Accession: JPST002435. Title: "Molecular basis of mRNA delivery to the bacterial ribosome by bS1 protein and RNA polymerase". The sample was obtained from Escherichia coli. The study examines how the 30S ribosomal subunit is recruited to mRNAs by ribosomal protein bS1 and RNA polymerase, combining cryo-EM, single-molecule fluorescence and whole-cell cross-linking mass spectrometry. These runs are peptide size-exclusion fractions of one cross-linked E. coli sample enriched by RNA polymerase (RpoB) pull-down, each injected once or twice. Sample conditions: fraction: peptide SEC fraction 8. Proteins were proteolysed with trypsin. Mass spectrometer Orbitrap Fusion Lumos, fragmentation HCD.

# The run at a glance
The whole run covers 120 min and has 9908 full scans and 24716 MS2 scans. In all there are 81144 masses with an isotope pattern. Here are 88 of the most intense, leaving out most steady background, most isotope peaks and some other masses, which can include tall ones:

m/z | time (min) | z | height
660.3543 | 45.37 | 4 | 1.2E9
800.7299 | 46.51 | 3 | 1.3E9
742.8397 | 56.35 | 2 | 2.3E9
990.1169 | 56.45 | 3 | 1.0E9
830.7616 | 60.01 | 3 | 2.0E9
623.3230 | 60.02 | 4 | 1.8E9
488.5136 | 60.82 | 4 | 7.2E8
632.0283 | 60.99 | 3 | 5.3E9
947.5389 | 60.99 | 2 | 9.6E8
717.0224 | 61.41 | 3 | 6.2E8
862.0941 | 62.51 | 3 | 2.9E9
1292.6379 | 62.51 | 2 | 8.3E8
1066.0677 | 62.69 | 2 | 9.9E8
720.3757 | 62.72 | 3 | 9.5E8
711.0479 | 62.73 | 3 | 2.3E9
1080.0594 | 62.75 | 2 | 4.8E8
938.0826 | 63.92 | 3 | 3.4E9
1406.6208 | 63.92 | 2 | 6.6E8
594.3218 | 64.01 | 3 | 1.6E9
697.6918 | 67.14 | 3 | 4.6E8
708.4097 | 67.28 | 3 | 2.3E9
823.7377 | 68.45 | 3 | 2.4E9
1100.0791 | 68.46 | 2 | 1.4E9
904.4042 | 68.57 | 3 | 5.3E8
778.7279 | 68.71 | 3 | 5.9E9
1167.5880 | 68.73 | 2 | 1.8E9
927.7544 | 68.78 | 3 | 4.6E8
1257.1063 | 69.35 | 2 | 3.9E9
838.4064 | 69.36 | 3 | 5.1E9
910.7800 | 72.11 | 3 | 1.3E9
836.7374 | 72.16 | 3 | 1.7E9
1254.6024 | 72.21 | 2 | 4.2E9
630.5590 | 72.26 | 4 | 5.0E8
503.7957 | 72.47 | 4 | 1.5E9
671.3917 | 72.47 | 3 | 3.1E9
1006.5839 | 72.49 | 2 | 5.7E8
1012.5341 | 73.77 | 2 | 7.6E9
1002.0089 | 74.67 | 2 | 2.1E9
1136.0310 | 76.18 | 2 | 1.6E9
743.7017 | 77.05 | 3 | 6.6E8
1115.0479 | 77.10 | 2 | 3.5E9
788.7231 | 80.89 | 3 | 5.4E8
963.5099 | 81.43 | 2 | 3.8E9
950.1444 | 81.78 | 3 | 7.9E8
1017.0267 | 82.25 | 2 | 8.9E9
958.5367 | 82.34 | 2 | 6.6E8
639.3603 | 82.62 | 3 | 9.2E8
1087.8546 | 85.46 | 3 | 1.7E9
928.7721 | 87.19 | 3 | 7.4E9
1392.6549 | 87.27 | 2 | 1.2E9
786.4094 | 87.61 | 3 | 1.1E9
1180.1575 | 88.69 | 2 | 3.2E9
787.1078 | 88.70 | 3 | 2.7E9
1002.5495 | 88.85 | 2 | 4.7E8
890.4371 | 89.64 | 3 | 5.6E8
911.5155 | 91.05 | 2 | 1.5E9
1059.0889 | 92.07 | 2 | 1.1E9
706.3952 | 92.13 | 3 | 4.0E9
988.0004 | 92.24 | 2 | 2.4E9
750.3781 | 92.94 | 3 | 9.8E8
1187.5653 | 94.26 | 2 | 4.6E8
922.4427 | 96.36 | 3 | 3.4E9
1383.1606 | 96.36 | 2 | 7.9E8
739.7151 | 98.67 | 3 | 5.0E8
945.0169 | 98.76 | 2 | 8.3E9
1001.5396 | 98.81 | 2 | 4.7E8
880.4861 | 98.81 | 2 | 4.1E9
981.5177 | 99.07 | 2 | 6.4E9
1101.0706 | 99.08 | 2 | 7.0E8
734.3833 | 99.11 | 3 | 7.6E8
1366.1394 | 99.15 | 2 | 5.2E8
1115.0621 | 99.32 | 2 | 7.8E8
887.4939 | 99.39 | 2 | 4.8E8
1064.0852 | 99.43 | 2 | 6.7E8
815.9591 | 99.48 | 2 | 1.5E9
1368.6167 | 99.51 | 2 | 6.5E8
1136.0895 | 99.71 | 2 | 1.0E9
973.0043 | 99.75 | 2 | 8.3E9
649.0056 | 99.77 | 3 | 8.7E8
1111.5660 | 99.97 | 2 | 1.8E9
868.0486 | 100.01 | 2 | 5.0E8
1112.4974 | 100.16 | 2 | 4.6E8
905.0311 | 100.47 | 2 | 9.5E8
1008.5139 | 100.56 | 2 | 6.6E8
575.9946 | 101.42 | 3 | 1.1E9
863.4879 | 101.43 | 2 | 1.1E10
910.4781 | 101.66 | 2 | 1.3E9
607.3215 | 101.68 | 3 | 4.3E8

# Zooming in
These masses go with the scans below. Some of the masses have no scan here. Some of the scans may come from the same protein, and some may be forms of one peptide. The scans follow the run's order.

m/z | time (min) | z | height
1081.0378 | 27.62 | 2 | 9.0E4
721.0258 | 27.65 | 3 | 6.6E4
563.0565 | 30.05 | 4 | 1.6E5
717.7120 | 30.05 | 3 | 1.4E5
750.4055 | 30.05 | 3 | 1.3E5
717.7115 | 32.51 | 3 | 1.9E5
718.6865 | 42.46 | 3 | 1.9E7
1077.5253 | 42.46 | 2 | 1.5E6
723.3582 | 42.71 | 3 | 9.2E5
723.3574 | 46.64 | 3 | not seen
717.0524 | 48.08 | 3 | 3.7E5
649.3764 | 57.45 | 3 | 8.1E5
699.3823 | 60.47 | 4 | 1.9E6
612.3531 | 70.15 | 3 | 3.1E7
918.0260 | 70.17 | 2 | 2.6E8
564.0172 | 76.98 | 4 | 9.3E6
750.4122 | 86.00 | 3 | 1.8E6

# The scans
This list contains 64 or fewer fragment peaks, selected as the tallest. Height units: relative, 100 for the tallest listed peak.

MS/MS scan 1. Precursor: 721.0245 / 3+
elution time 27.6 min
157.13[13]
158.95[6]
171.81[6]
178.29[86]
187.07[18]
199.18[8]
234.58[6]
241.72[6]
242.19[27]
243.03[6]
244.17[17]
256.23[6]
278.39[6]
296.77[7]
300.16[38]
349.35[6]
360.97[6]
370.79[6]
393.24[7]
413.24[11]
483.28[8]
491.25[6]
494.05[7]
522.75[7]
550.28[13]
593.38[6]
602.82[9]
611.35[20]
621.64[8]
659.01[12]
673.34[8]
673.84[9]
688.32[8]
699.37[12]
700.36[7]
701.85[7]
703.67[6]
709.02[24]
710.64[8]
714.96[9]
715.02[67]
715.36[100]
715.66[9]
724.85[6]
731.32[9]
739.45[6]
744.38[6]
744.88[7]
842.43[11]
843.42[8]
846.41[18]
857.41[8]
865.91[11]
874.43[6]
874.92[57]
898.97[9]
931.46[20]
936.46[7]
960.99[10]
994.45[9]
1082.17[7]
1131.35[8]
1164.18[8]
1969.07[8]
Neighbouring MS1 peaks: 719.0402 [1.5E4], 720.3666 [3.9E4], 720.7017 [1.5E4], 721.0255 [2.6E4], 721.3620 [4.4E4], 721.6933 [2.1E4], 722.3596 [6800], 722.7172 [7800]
Leading candidate: GEILGGM[Oxidation]AAVEQPEKPAAQPK and an aluminium ion in place of three protons (+23.958 Da), position not fixed by the fragments, 90%
From: Small ribosomal subunit protein uS3 (rpsC, P0A7V5)
Assignments:
ion	m/z
y2	244.17
y6	611.35
y7	739.45
y9++	483.28
y12++	673.34
y14++	744.38
y16++	846.41
y17++	874.92
y18++	931.46
y19+++	659.01
b2	187.07
b3	300.16
b4	413.24
y17-H2O++	865.91
precursor-H2O+++	715.02
precursor-NH3+++	715.36
y12++ M+1	673.84
y14++ M+1	744.88

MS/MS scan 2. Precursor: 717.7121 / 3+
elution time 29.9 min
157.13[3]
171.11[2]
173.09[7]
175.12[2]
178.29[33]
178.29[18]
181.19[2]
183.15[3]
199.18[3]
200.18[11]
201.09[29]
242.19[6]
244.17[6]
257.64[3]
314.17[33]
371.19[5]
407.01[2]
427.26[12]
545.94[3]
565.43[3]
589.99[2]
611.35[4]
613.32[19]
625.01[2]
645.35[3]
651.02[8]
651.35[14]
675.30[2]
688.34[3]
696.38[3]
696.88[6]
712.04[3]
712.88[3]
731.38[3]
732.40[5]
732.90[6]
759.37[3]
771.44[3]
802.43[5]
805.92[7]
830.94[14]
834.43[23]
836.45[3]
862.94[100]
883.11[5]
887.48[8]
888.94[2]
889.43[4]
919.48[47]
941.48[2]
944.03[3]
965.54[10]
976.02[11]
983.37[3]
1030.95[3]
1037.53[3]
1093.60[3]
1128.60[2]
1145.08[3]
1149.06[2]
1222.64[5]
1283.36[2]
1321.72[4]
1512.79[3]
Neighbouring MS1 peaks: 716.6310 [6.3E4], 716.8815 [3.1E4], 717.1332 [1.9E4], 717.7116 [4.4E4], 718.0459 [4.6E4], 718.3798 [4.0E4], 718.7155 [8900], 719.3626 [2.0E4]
Leading candidate: GE[Methyl]ILGGM[Oxidation]AAVEQPEKPAAQPK, 90%
From: Small ribosomal subunit protein uS3 (rpsC, P0A7V5)
Assignments:
ion	m/z
y2	244.17
y6	611.35
y9	965.54
y10	1093.60
y11	1222.64
y12	1321.72
y13++	696.88
y14++	732.40
y15++	805.92
y16++	834.43
y17++	862.94
y18++	919.48
y18+++	613.32
y19++	976.02
y19+++	651.02
b2	201.09
b3	314.17
b4	427.26
b7	688.34
b8	759.37
y16-CH4SO++	802.43
y17-CH4SO++	830.94
y18-CH4SO++	887.48
y19-CH4SO++	944.03
a2	173.09
a8	731.38
precursor-CH4SO+++	696.38
precursor-NH3+++	712.04
LG internal	171.11
AAVE internal	371.19
y19+++ M+1	651.35
y14++ M+1	732.90

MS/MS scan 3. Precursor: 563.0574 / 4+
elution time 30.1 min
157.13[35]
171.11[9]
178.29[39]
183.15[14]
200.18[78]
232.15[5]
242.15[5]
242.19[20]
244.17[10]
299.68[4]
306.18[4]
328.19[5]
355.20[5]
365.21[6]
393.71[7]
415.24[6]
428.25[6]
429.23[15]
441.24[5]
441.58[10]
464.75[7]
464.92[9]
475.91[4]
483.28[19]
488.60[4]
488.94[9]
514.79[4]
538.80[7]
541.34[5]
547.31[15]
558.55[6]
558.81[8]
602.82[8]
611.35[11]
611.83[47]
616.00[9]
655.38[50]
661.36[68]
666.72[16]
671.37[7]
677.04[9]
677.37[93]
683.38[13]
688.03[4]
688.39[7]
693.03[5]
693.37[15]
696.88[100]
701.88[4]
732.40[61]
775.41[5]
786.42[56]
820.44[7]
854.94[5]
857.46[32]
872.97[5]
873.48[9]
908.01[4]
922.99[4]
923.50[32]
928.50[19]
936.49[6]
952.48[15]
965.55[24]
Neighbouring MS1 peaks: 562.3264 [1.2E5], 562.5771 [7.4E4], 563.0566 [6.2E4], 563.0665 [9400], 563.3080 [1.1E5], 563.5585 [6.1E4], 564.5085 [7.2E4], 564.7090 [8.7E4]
Relative to scan 1, this peptide measures about 88.15 Da heavier. Shared peaks include that scan's y2, y6 and y9++.
Leading candidate: KGEILGGMAAVEQPEKPAAQPK, 99%
From: Small ribosomal subunit protein uS3 (rpsC, P0A7V5)
Assignments:
ion	m/z
y2	244.17
y6	611.35
y6++	306.18
y9	965.55
y9++	483.28
y10++	547.31
y10+++	365.21
y11++	611.83
y12++	661.36
y12+++	441.24
y13++	696.88
y13+++	464.92
y14++	732.40
y14+++	488.60
y17++	854.94
b4	428.25
b5	541.34
b6++	299.68
b7	655.38
b7++	328.19
b8	786.42
b8++	393.71
b9	857.46
b9++	429.23
b10	928.50
b10++	464.75
y3-NH3	355.20
y10-NH3++	538.80
y11-H2O++	602.82
precursor-H2O++++	558.55
precursor-NH3++++	558.81
LG internal	171.11
AAV internal	242.15

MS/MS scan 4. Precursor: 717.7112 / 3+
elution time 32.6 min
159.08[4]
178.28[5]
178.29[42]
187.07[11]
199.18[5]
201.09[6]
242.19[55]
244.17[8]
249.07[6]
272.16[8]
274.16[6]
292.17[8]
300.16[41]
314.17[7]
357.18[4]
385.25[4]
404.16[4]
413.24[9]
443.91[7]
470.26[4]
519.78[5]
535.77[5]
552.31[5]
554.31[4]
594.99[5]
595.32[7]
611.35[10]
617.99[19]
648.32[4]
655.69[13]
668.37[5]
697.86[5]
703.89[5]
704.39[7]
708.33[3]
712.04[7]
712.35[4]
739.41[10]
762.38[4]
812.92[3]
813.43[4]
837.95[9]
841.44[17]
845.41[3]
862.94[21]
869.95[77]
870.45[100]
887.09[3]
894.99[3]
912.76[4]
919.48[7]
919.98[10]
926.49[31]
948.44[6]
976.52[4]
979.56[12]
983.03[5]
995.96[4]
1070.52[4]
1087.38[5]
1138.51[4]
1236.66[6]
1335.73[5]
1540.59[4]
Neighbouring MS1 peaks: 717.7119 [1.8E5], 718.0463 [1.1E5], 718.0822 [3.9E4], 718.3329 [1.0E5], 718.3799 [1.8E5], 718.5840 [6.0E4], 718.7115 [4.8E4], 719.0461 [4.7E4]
Against scan 1, this peptide measures about 9.94 Da lighter. Shared peaks include scan 1's b2, b3, b4, y2 and y6. Moved by the same mass, divided by the ion's charge: that scan's y12++ to 668.37, y14++ to 739.41, y16++ to 841.44, y17++ to 869.95, y18++ to 926.49.
Leading candidate: GEILGGM[Oxidation]AAVEQPE[Methyl]KPAAQPK, 75% or GEILGGM[Oxidation]AAVEQPEK[Methyl]PAAQPK, 10%
From: Small ribosomal subunit protein uS3 (rpsC, P0A7V5)
Assignments for the leading candidate:
ion	m/z
y2	244.17
y6	611.35
y9	979.56
y10++	554.31
y11	1236.66
y12	1335.73
y12++	668.37
y13++	703.89
y14++	739.41
y15++	812.92
y16++	841.44
y17++	869.95
y18++	926.49
y18+++	617.99
y19++	983.03
y19+++	655.69
b2	187.07
b3	300.16
b4	413.24
b5	470.26
y17-CH4SO++	837.95
b15-NH3++	762.38
a2	159.08
a3	272.16
a4	385.25
precursor-NH3+++	712.04
VEQ internal	357.18
y13++ M+1	704.39
y15++ M+1	813.43
y17++ M+1	870.45

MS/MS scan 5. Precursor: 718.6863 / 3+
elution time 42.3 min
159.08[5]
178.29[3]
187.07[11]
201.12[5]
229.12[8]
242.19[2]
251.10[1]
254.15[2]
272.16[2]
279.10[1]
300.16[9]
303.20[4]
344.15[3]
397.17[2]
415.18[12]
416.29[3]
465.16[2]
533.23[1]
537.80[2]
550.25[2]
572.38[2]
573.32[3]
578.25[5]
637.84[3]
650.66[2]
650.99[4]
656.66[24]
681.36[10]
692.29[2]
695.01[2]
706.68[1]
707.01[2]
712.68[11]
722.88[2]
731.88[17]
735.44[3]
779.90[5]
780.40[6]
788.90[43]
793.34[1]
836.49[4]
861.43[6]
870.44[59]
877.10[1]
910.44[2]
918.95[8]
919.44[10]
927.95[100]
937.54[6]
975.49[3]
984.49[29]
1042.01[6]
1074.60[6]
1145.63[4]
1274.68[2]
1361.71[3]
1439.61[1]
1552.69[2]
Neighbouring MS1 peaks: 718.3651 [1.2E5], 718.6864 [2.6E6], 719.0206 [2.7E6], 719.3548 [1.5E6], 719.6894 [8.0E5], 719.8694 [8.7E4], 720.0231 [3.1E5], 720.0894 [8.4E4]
Leading candidate: ADIDYNTSEAHTTYGVIGVK, 99%
From: Small ribosomal subunit protein uS3 (rpsC, P0A7V5)
Assignments:
ion	m/z
y3	303.20
y4	416.29
y6	572.38
y7	735.44
y8	836.49
y9	937.54
y10	1074.60
y10++	537.80
y11	1145.63
y11++	573.32
y12	1274.68
y12++	637.84
y13	1361.71
y13++	681.36
y14++	731.88
y15++	788.90
y16++	870.44
y17++	927.95
y18++	984.49
y18+++	656.66
y19++	1042.01
y19+++	695.01
b2	187.07
b3	300.16
b4	415.18
b5	578.25
b6	692.29
b7	793.34
y14-H2O++	722.88
y15-H2O++	779.90
y15-NH3++	780.40
y16-H2O++	861.43
y17-H2O++	918.95
y17-NH3++	919.44
y18-H2O++	975.49
b4-H2O	397.17
a2	159.08
a3	272.16
a5	550.25
precursor-H2O+++	712.68
DI-CO internal	201.12
DI internal	229.12
DY-CO internal	251.10
DY internal	279.10
DID internal	344.15

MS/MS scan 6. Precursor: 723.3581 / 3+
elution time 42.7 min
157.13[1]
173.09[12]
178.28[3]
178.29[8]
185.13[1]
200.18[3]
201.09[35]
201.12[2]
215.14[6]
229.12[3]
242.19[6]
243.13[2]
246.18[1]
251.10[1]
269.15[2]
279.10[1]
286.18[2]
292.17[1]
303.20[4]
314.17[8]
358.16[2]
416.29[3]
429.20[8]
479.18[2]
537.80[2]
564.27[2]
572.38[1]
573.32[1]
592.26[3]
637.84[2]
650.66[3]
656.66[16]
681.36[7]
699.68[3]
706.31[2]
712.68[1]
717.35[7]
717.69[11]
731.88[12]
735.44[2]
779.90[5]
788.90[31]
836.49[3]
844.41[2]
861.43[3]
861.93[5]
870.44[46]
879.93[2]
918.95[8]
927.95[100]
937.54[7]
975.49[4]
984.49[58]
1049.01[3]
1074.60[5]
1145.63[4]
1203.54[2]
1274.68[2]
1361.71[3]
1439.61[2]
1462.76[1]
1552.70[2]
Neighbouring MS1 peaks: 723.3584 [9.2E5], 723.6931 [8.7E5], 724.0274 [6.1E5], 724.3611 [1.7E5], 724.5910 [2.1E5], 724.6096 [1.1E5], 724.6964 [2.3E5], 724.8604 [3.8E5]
Leading candidate: unassigned

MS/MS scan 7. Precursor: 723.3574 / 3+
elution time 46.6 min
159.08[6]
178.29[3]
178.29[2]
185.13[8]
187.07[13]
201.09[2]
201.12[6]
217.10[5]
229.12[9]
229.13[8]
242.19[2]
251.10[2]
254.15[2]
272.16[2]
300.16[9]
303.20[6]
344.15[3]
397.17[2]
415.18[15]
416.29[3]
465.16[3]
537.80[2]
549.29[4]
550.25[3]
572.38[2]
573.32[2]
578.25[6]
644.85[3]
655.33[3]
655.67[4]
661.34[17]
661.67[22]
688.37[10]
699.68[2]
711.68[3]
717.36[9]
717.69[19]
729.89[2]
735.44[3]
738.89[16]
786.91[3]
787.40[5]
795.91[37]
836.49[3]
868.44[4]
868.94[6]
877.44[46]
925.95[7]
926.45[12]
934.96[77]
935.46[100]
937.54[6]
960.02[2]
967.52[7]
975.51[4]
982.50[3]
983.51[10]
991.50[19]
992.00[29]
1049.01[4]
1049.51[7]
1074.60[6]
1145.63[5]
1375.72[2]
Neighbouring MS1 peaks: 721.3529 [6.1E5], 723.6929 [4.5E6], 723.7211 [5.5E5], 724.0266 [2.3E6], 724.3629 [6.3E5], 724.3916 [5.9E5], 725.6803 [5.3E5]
Against scan 5, the neutral mass is about 14.01 Da heavier. Recurring here: scan 5's y6, y7, y8, y9, y10, y10++, y11 and y11++. Shifted by that mass, divided by the ion's charge: that scan's y12++ to 644.85, y13 to 1375.72, y13++ to 688.37, y14++ to 738.89, y15++ to 795.91.
Leading candidate: ADIDYNTSE[Methyl]AHTTYGVIGVK, 90%
From: Small ribosomal subunit protein uS3 (rpsC, P0A7V5)
Assignments:
ion	m/z
y3	303.20
y4	416.29
y6	572.38
y7	735.44
y8	836.49
y9	937.54
y10	1074.60
y10++	537.80
y11	1145.63
y11++	573.32
y12++	644.85
y13	1375.72
y13++	688.37
y14++	738.89
y15++	795.91
y16++	877.44
y17++	934.96
y18++	991.50
y18+++	661.34
y19++	1049.01
y19+++	699.68
b2	187.07
b3	300.16
b4	415.18
b5	578.25
y14-H2O++	729.89
y15-H2O++	786.91
y15-NH3++	787.40
y16-H2O++	868.44
y16-NH3++	868.94
y17-H2O++	925.95
y17-NH3++	926.45
y18-H2O++	982.50
b4-H2O	397.17
a2	159.08
a3	272.16
a5	550.25
precursor-H2O+++	717.36
precursor-NH3+++	717.69
DI-CO internal	201.12
DI internal	229.12
DID internal	344.15
y18+++ M+1	661.67
y17++ M+1	935.46
y18++ M+1	992.00
y19++ M+1	1049.51

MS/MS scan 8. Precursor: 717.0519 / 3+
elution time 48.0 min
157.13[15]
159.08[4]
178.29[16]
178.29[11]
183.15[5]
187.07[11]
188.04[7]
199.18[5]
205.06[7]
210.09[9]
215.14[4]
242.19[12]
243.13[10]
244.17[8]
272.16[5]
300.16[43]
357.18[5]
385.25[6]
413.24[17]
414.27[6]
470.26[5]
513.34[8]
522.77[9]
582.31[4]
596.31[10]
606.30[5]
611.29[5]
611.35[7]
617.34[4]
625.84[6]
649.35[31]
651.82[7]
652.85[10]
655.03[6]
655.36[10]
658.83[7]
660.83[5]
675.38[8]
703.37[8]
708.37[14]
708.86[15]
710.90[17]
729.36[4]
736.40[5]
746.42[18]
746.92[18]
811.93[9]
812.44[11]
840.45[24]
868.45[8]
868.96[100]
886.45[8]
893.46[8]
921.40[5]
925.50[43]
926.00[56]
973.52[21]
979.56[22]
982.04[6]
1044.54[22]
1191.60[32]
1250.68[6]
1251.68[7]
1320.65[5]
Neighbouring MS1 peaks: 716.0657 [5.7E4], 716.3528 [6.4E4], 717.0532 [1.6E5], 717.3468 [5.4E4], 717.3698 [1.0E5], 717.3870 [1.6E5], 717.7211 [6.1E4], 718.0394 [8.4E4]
Relative to scan 1, this peptide measures about 11.92 Da lighter. Recurring here: that scan's b2, b3, b4, y2 and y6. Moved by the same mass, divided by the ion's charge: that scan's y16++ to 840.45, y17++ to 868.96, y18++ to 925.50, y19+++ to 655.03.
Leading candidate: GEILGGMAAVE[Methyl]QPE[Methyl]KPAAQPK, 75% or GEILGGMAAVE[Methyl]QPEK[Methyl]PAAQPK, 10%
From: Small ribosomal subunit protein uS3 (rpsC, P0A7V5)
Assignments for the leading candidate:
ion	m/z
y2	244.17
y6	611.35
y9	979.56
y11	1250.68
y11++	625.84
y12++	675.38
y13++	710.90
y14++	746.42
y15++	811.93
y16++	840.45
y17++	868.96
y18++	925.50
y19++	982.04
y19+++	655.03
b2	187.07
b3	300.16
b4	413.24
b5	470.26
b8	729.36
y11-NH3++	617.34
y19-NH3++	973.52
a2	159.08
a3	272.16
a4	385.25
EI-CO internal	215.14
EI internal	243.13
y19+++ M+1	655.36
y14++ M+1	746.92
y15++ M+1	812.44
y18++ M+1	926.00
y11 M+1	1251.68

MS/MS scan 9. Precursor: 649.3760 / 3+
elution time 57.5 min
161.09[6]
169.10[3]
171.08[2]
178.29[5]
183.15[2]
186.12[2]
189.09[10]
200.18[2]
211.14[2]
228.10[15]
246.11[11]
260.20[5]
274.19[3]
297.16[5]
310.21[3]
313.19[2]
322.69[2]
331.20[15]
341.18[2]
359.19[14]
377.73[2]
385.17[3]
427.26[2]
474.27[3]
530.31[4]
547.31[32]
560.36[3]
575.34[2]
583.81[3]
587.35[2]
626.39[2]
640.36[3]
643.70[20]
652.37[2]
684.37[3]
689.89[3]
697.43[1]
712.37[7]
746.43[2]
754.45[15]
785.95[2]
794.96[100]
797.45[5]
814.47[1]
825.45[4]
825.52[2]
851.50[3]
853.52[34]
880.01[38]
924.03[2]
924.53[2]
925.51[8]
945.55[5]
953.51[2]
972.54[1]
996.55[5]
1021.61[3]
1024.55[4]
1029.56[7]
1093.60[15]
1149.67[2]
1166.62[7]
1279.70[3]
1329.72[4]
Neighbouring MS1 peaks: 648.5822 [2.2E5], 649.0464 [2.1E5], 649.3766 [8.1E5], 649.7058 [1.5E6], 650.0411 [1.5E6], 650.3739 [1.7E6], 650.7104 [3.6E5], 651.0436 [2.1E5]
Leading candidate: KVVADIAGVPAQIN[Ammonia-loss]IAEVR, 75% or something else, 25%
From: Small ribosomal subunit protein uS3 (rpsC, P0A7V5), if the peptide is right
Assignments:
ion	m/z
y2	274.19
y4	474.27
y5	587.35
y6	684.37
y7	797.45
y8	925.51
y9	996.55
y10	1093.60
y10++	547.31
b6	626.39
b7	697.43
b8	754.45
b8++	377.73
b9	853.52
b9++	427.26
b11	1021.61
b12	1149.67
b12++	575.34
b2-NH3	211.14
b3-NH3	310.21
a2	200.18
a9	825.52
precursor-NH3+++	643.70
PAQ internal	297.16
AQI internal	313.19

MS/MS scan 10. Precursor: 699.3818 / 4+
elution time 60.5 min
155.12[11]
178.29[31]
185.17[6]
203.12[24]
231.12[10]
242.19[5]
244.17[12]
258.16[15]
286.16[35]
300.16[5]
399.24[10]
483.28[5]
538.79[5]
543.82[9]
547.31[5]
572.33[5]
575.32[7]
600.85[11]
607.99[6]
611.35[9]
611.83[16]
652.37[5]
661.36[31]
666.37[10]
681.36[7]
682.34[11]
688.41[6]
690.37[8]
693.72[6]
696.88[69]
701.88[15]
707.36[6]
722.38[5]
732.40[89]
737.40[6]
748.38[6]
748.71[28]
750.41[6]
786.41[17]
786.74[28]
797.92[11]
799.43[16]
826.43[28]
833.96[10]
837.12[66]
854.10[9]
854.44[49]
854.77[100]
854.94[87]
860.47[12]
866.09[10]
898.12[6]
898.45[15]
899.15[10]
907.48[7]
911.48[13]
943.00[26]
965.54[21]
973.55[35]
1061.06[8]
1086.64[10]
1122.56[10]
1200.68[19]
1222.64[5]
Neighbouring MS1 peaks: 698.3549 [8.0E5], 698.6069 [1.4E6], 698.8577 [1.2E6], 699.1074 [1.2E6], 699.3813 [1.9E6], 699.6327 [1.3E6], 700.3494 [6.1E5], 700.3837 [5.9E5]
Against scan 3, the neutral mass is about 545.30 Da heavier. Shared peaks include scan 3's y9, y9++, y10++, y11++, y12++, y13++, y14++ and y17++. Shifted by that mass, divided by the ion's charge: that scan's b4 to 973.55 (b8 here), b5 to 1086.64 (b9 here), b6++ to 572.33 (b10++ here), b7 to 1200.68 (b11 here), b7++ to 600.85 (b11++ here).
Leading candidate: VWIFKGEILGGMAAVEQPEKPAAQPK, 99%
From: Small ribosomal subunit protein uS3 (rpsC, P0A7V5)
Assignments:
ion	m/z
y2	244.17
y6	611.35
y9	965.54
y9++	483.28
y10++	547.31
y11	1222.64
y11++	611.83
y12++	661.36
y13++	696.88
y14++	732.40
y15++	797.92
y16++	826.43
y17++	854.94
y18++	911.48
y18+++	607.99
y21++	1061.06
y22+++	750.41
y23+++	799.43
y24+++	837.12
y25+++	899.15
b2	286.16
b3	399.24
b7	860.47
b8	973.55
b9	1086.64
b9++	543.82
b10++	572.33
b11	1200.68
b11++	600.85
b12++	666.37
b13++	701.88
b14++	737.40
y10-NH3++	538.79
a2	258.16
GEI internal	300.16

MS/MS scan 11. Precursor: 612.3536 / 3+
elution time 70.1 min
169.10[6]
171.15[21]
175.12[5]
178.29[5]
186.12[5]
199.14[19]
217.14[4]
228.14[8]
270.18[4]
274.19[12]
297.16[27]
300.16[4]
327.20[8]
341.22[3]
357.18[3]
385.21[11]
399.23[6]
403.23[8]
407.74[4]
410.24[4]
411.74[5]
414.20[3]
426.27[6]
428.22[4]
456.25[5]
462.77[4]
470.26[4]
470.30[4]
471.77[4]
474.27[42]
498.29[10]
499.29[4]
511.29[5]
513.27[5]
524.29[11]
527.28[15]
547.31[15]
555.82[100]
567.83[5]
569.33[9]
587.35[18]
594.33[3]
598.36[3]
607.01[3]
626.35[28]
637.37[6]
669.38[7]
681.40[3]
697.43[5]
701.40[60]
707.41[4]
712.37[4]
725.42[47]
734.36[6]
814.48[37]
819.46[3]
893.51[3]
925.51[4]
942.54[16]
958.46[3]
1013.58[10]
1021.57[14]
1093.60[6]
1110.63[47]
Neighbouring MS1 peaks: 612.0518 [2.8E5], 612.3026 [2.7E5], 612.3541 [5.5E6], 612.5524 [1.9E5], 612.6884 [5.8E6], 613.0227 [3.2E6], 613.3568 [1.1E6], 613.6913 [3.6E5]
Leading candidate: VVADIAGVPAQINIAEVR, 99%
From: Small ribosomal subunit protein uS3 (rpsC, P0A7V5)
Assignments:
ion	m/z
y1	175.12
y2	274.19
y3	403.23
y4	474.27
y5	587.35
y6	701.40
y7	814.48
y7++	407.74
y8	942.54
y8++	471.77
y9	1013.58
y10	1110.63
y10++	555.82
y13++	669.38
b2	199.14
b3	270.18
b4	385.21
b5	498.29
b6	569.33
b7	626.35
b8	725.42
b10	893.51
b11	1021.57
y8-NH3	925.51
y8-H2O++	462.77
y10-NH3	1093.60
y10-NH3++	547.31
b8-H2O	707.41
a2	171.15
a5	470.30
a7	598.36
a8	697.43
PA internal	169.10
IN internal	228.14
PAQ internal	297.16
ADI internal	300.16
INI internal	341.22
DIAG internal	357.18
VADI internal	399.23
PAQI internal	410.24
NIAE internal	428.22
PAQIN internal	524.29
PAQINI internal	637.37

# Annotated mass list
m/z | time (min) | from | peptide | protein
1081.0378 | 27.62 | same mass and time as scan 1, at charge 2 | GEILGGM[Oxidation]AAVEQPEKPAAQPK with an aluminium ion in place of three protons (+23.958 Da); the site is not settled | rpsC
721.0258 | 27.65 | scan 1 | GEILGGM[Oxidation]AAVEQPEKPAAQPK with an aluminium ion in place of three protons (+23.958 Da); the site is not settled | rpsC
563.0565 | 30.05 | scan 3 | KGEILGGMAAVEQPEKPAAQPK | rpsC
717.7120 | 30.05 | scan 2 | GE[Methyl]ILGGM[Oxidation]AAVEQPEKPAAQPK | rpsC
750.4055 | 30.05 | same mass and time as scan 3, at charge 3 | KGEILGGMAAVEQPEKPAAQPK | rpsC
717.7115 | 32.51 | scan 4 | GEILGGM[Oxidation]AAVEQPE[Methyl]KPAAQPK (site uncertain) | rpsC
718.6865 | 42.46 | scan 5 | ADIDYNTSEAHTTYGVIGVK | rpsC
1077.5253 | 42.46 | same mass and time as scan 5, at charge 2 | ADIDYNTSEAHTTYGVIGVK | rpsC
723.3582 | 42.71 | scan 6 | unassigned | -
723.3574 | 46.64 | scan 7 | ADIDYNTSE[Methyl]AHTTYGVIGVK | rpsC
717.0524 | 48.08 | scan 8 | GEILGGMAAVE[Methyl]QPE[Methyl]KPAAQPK (site uncertain) | rpsC
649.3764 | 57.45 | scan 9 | KVVADIAGVPAQIN[Ammonia-loss]IAEVR (uncertain) | rpsC, if the peptide is right
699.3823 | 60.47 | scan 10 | VWIFKGEILGGMAAVEQPEKPAAQPK | rpsC
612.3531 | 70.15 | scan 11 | VVADIAGVPAQINIAEVR | rpsC
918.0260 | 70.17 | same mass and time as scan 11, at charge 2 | VVADIAGVPAQINIAEVR | rpsC
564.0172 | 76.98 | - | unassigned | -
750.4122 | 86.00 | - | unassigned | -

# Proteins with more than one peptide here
- Scans 1, 2, 3, 4, 5, 7, 8, 10 and 11: 5 peptides of Small ribosomal subunit protein uS3 (rpsC, P0A7V5). These scans cover residues 90-107 and 180-225 of its 233 residues. Scan 9 may belong here too.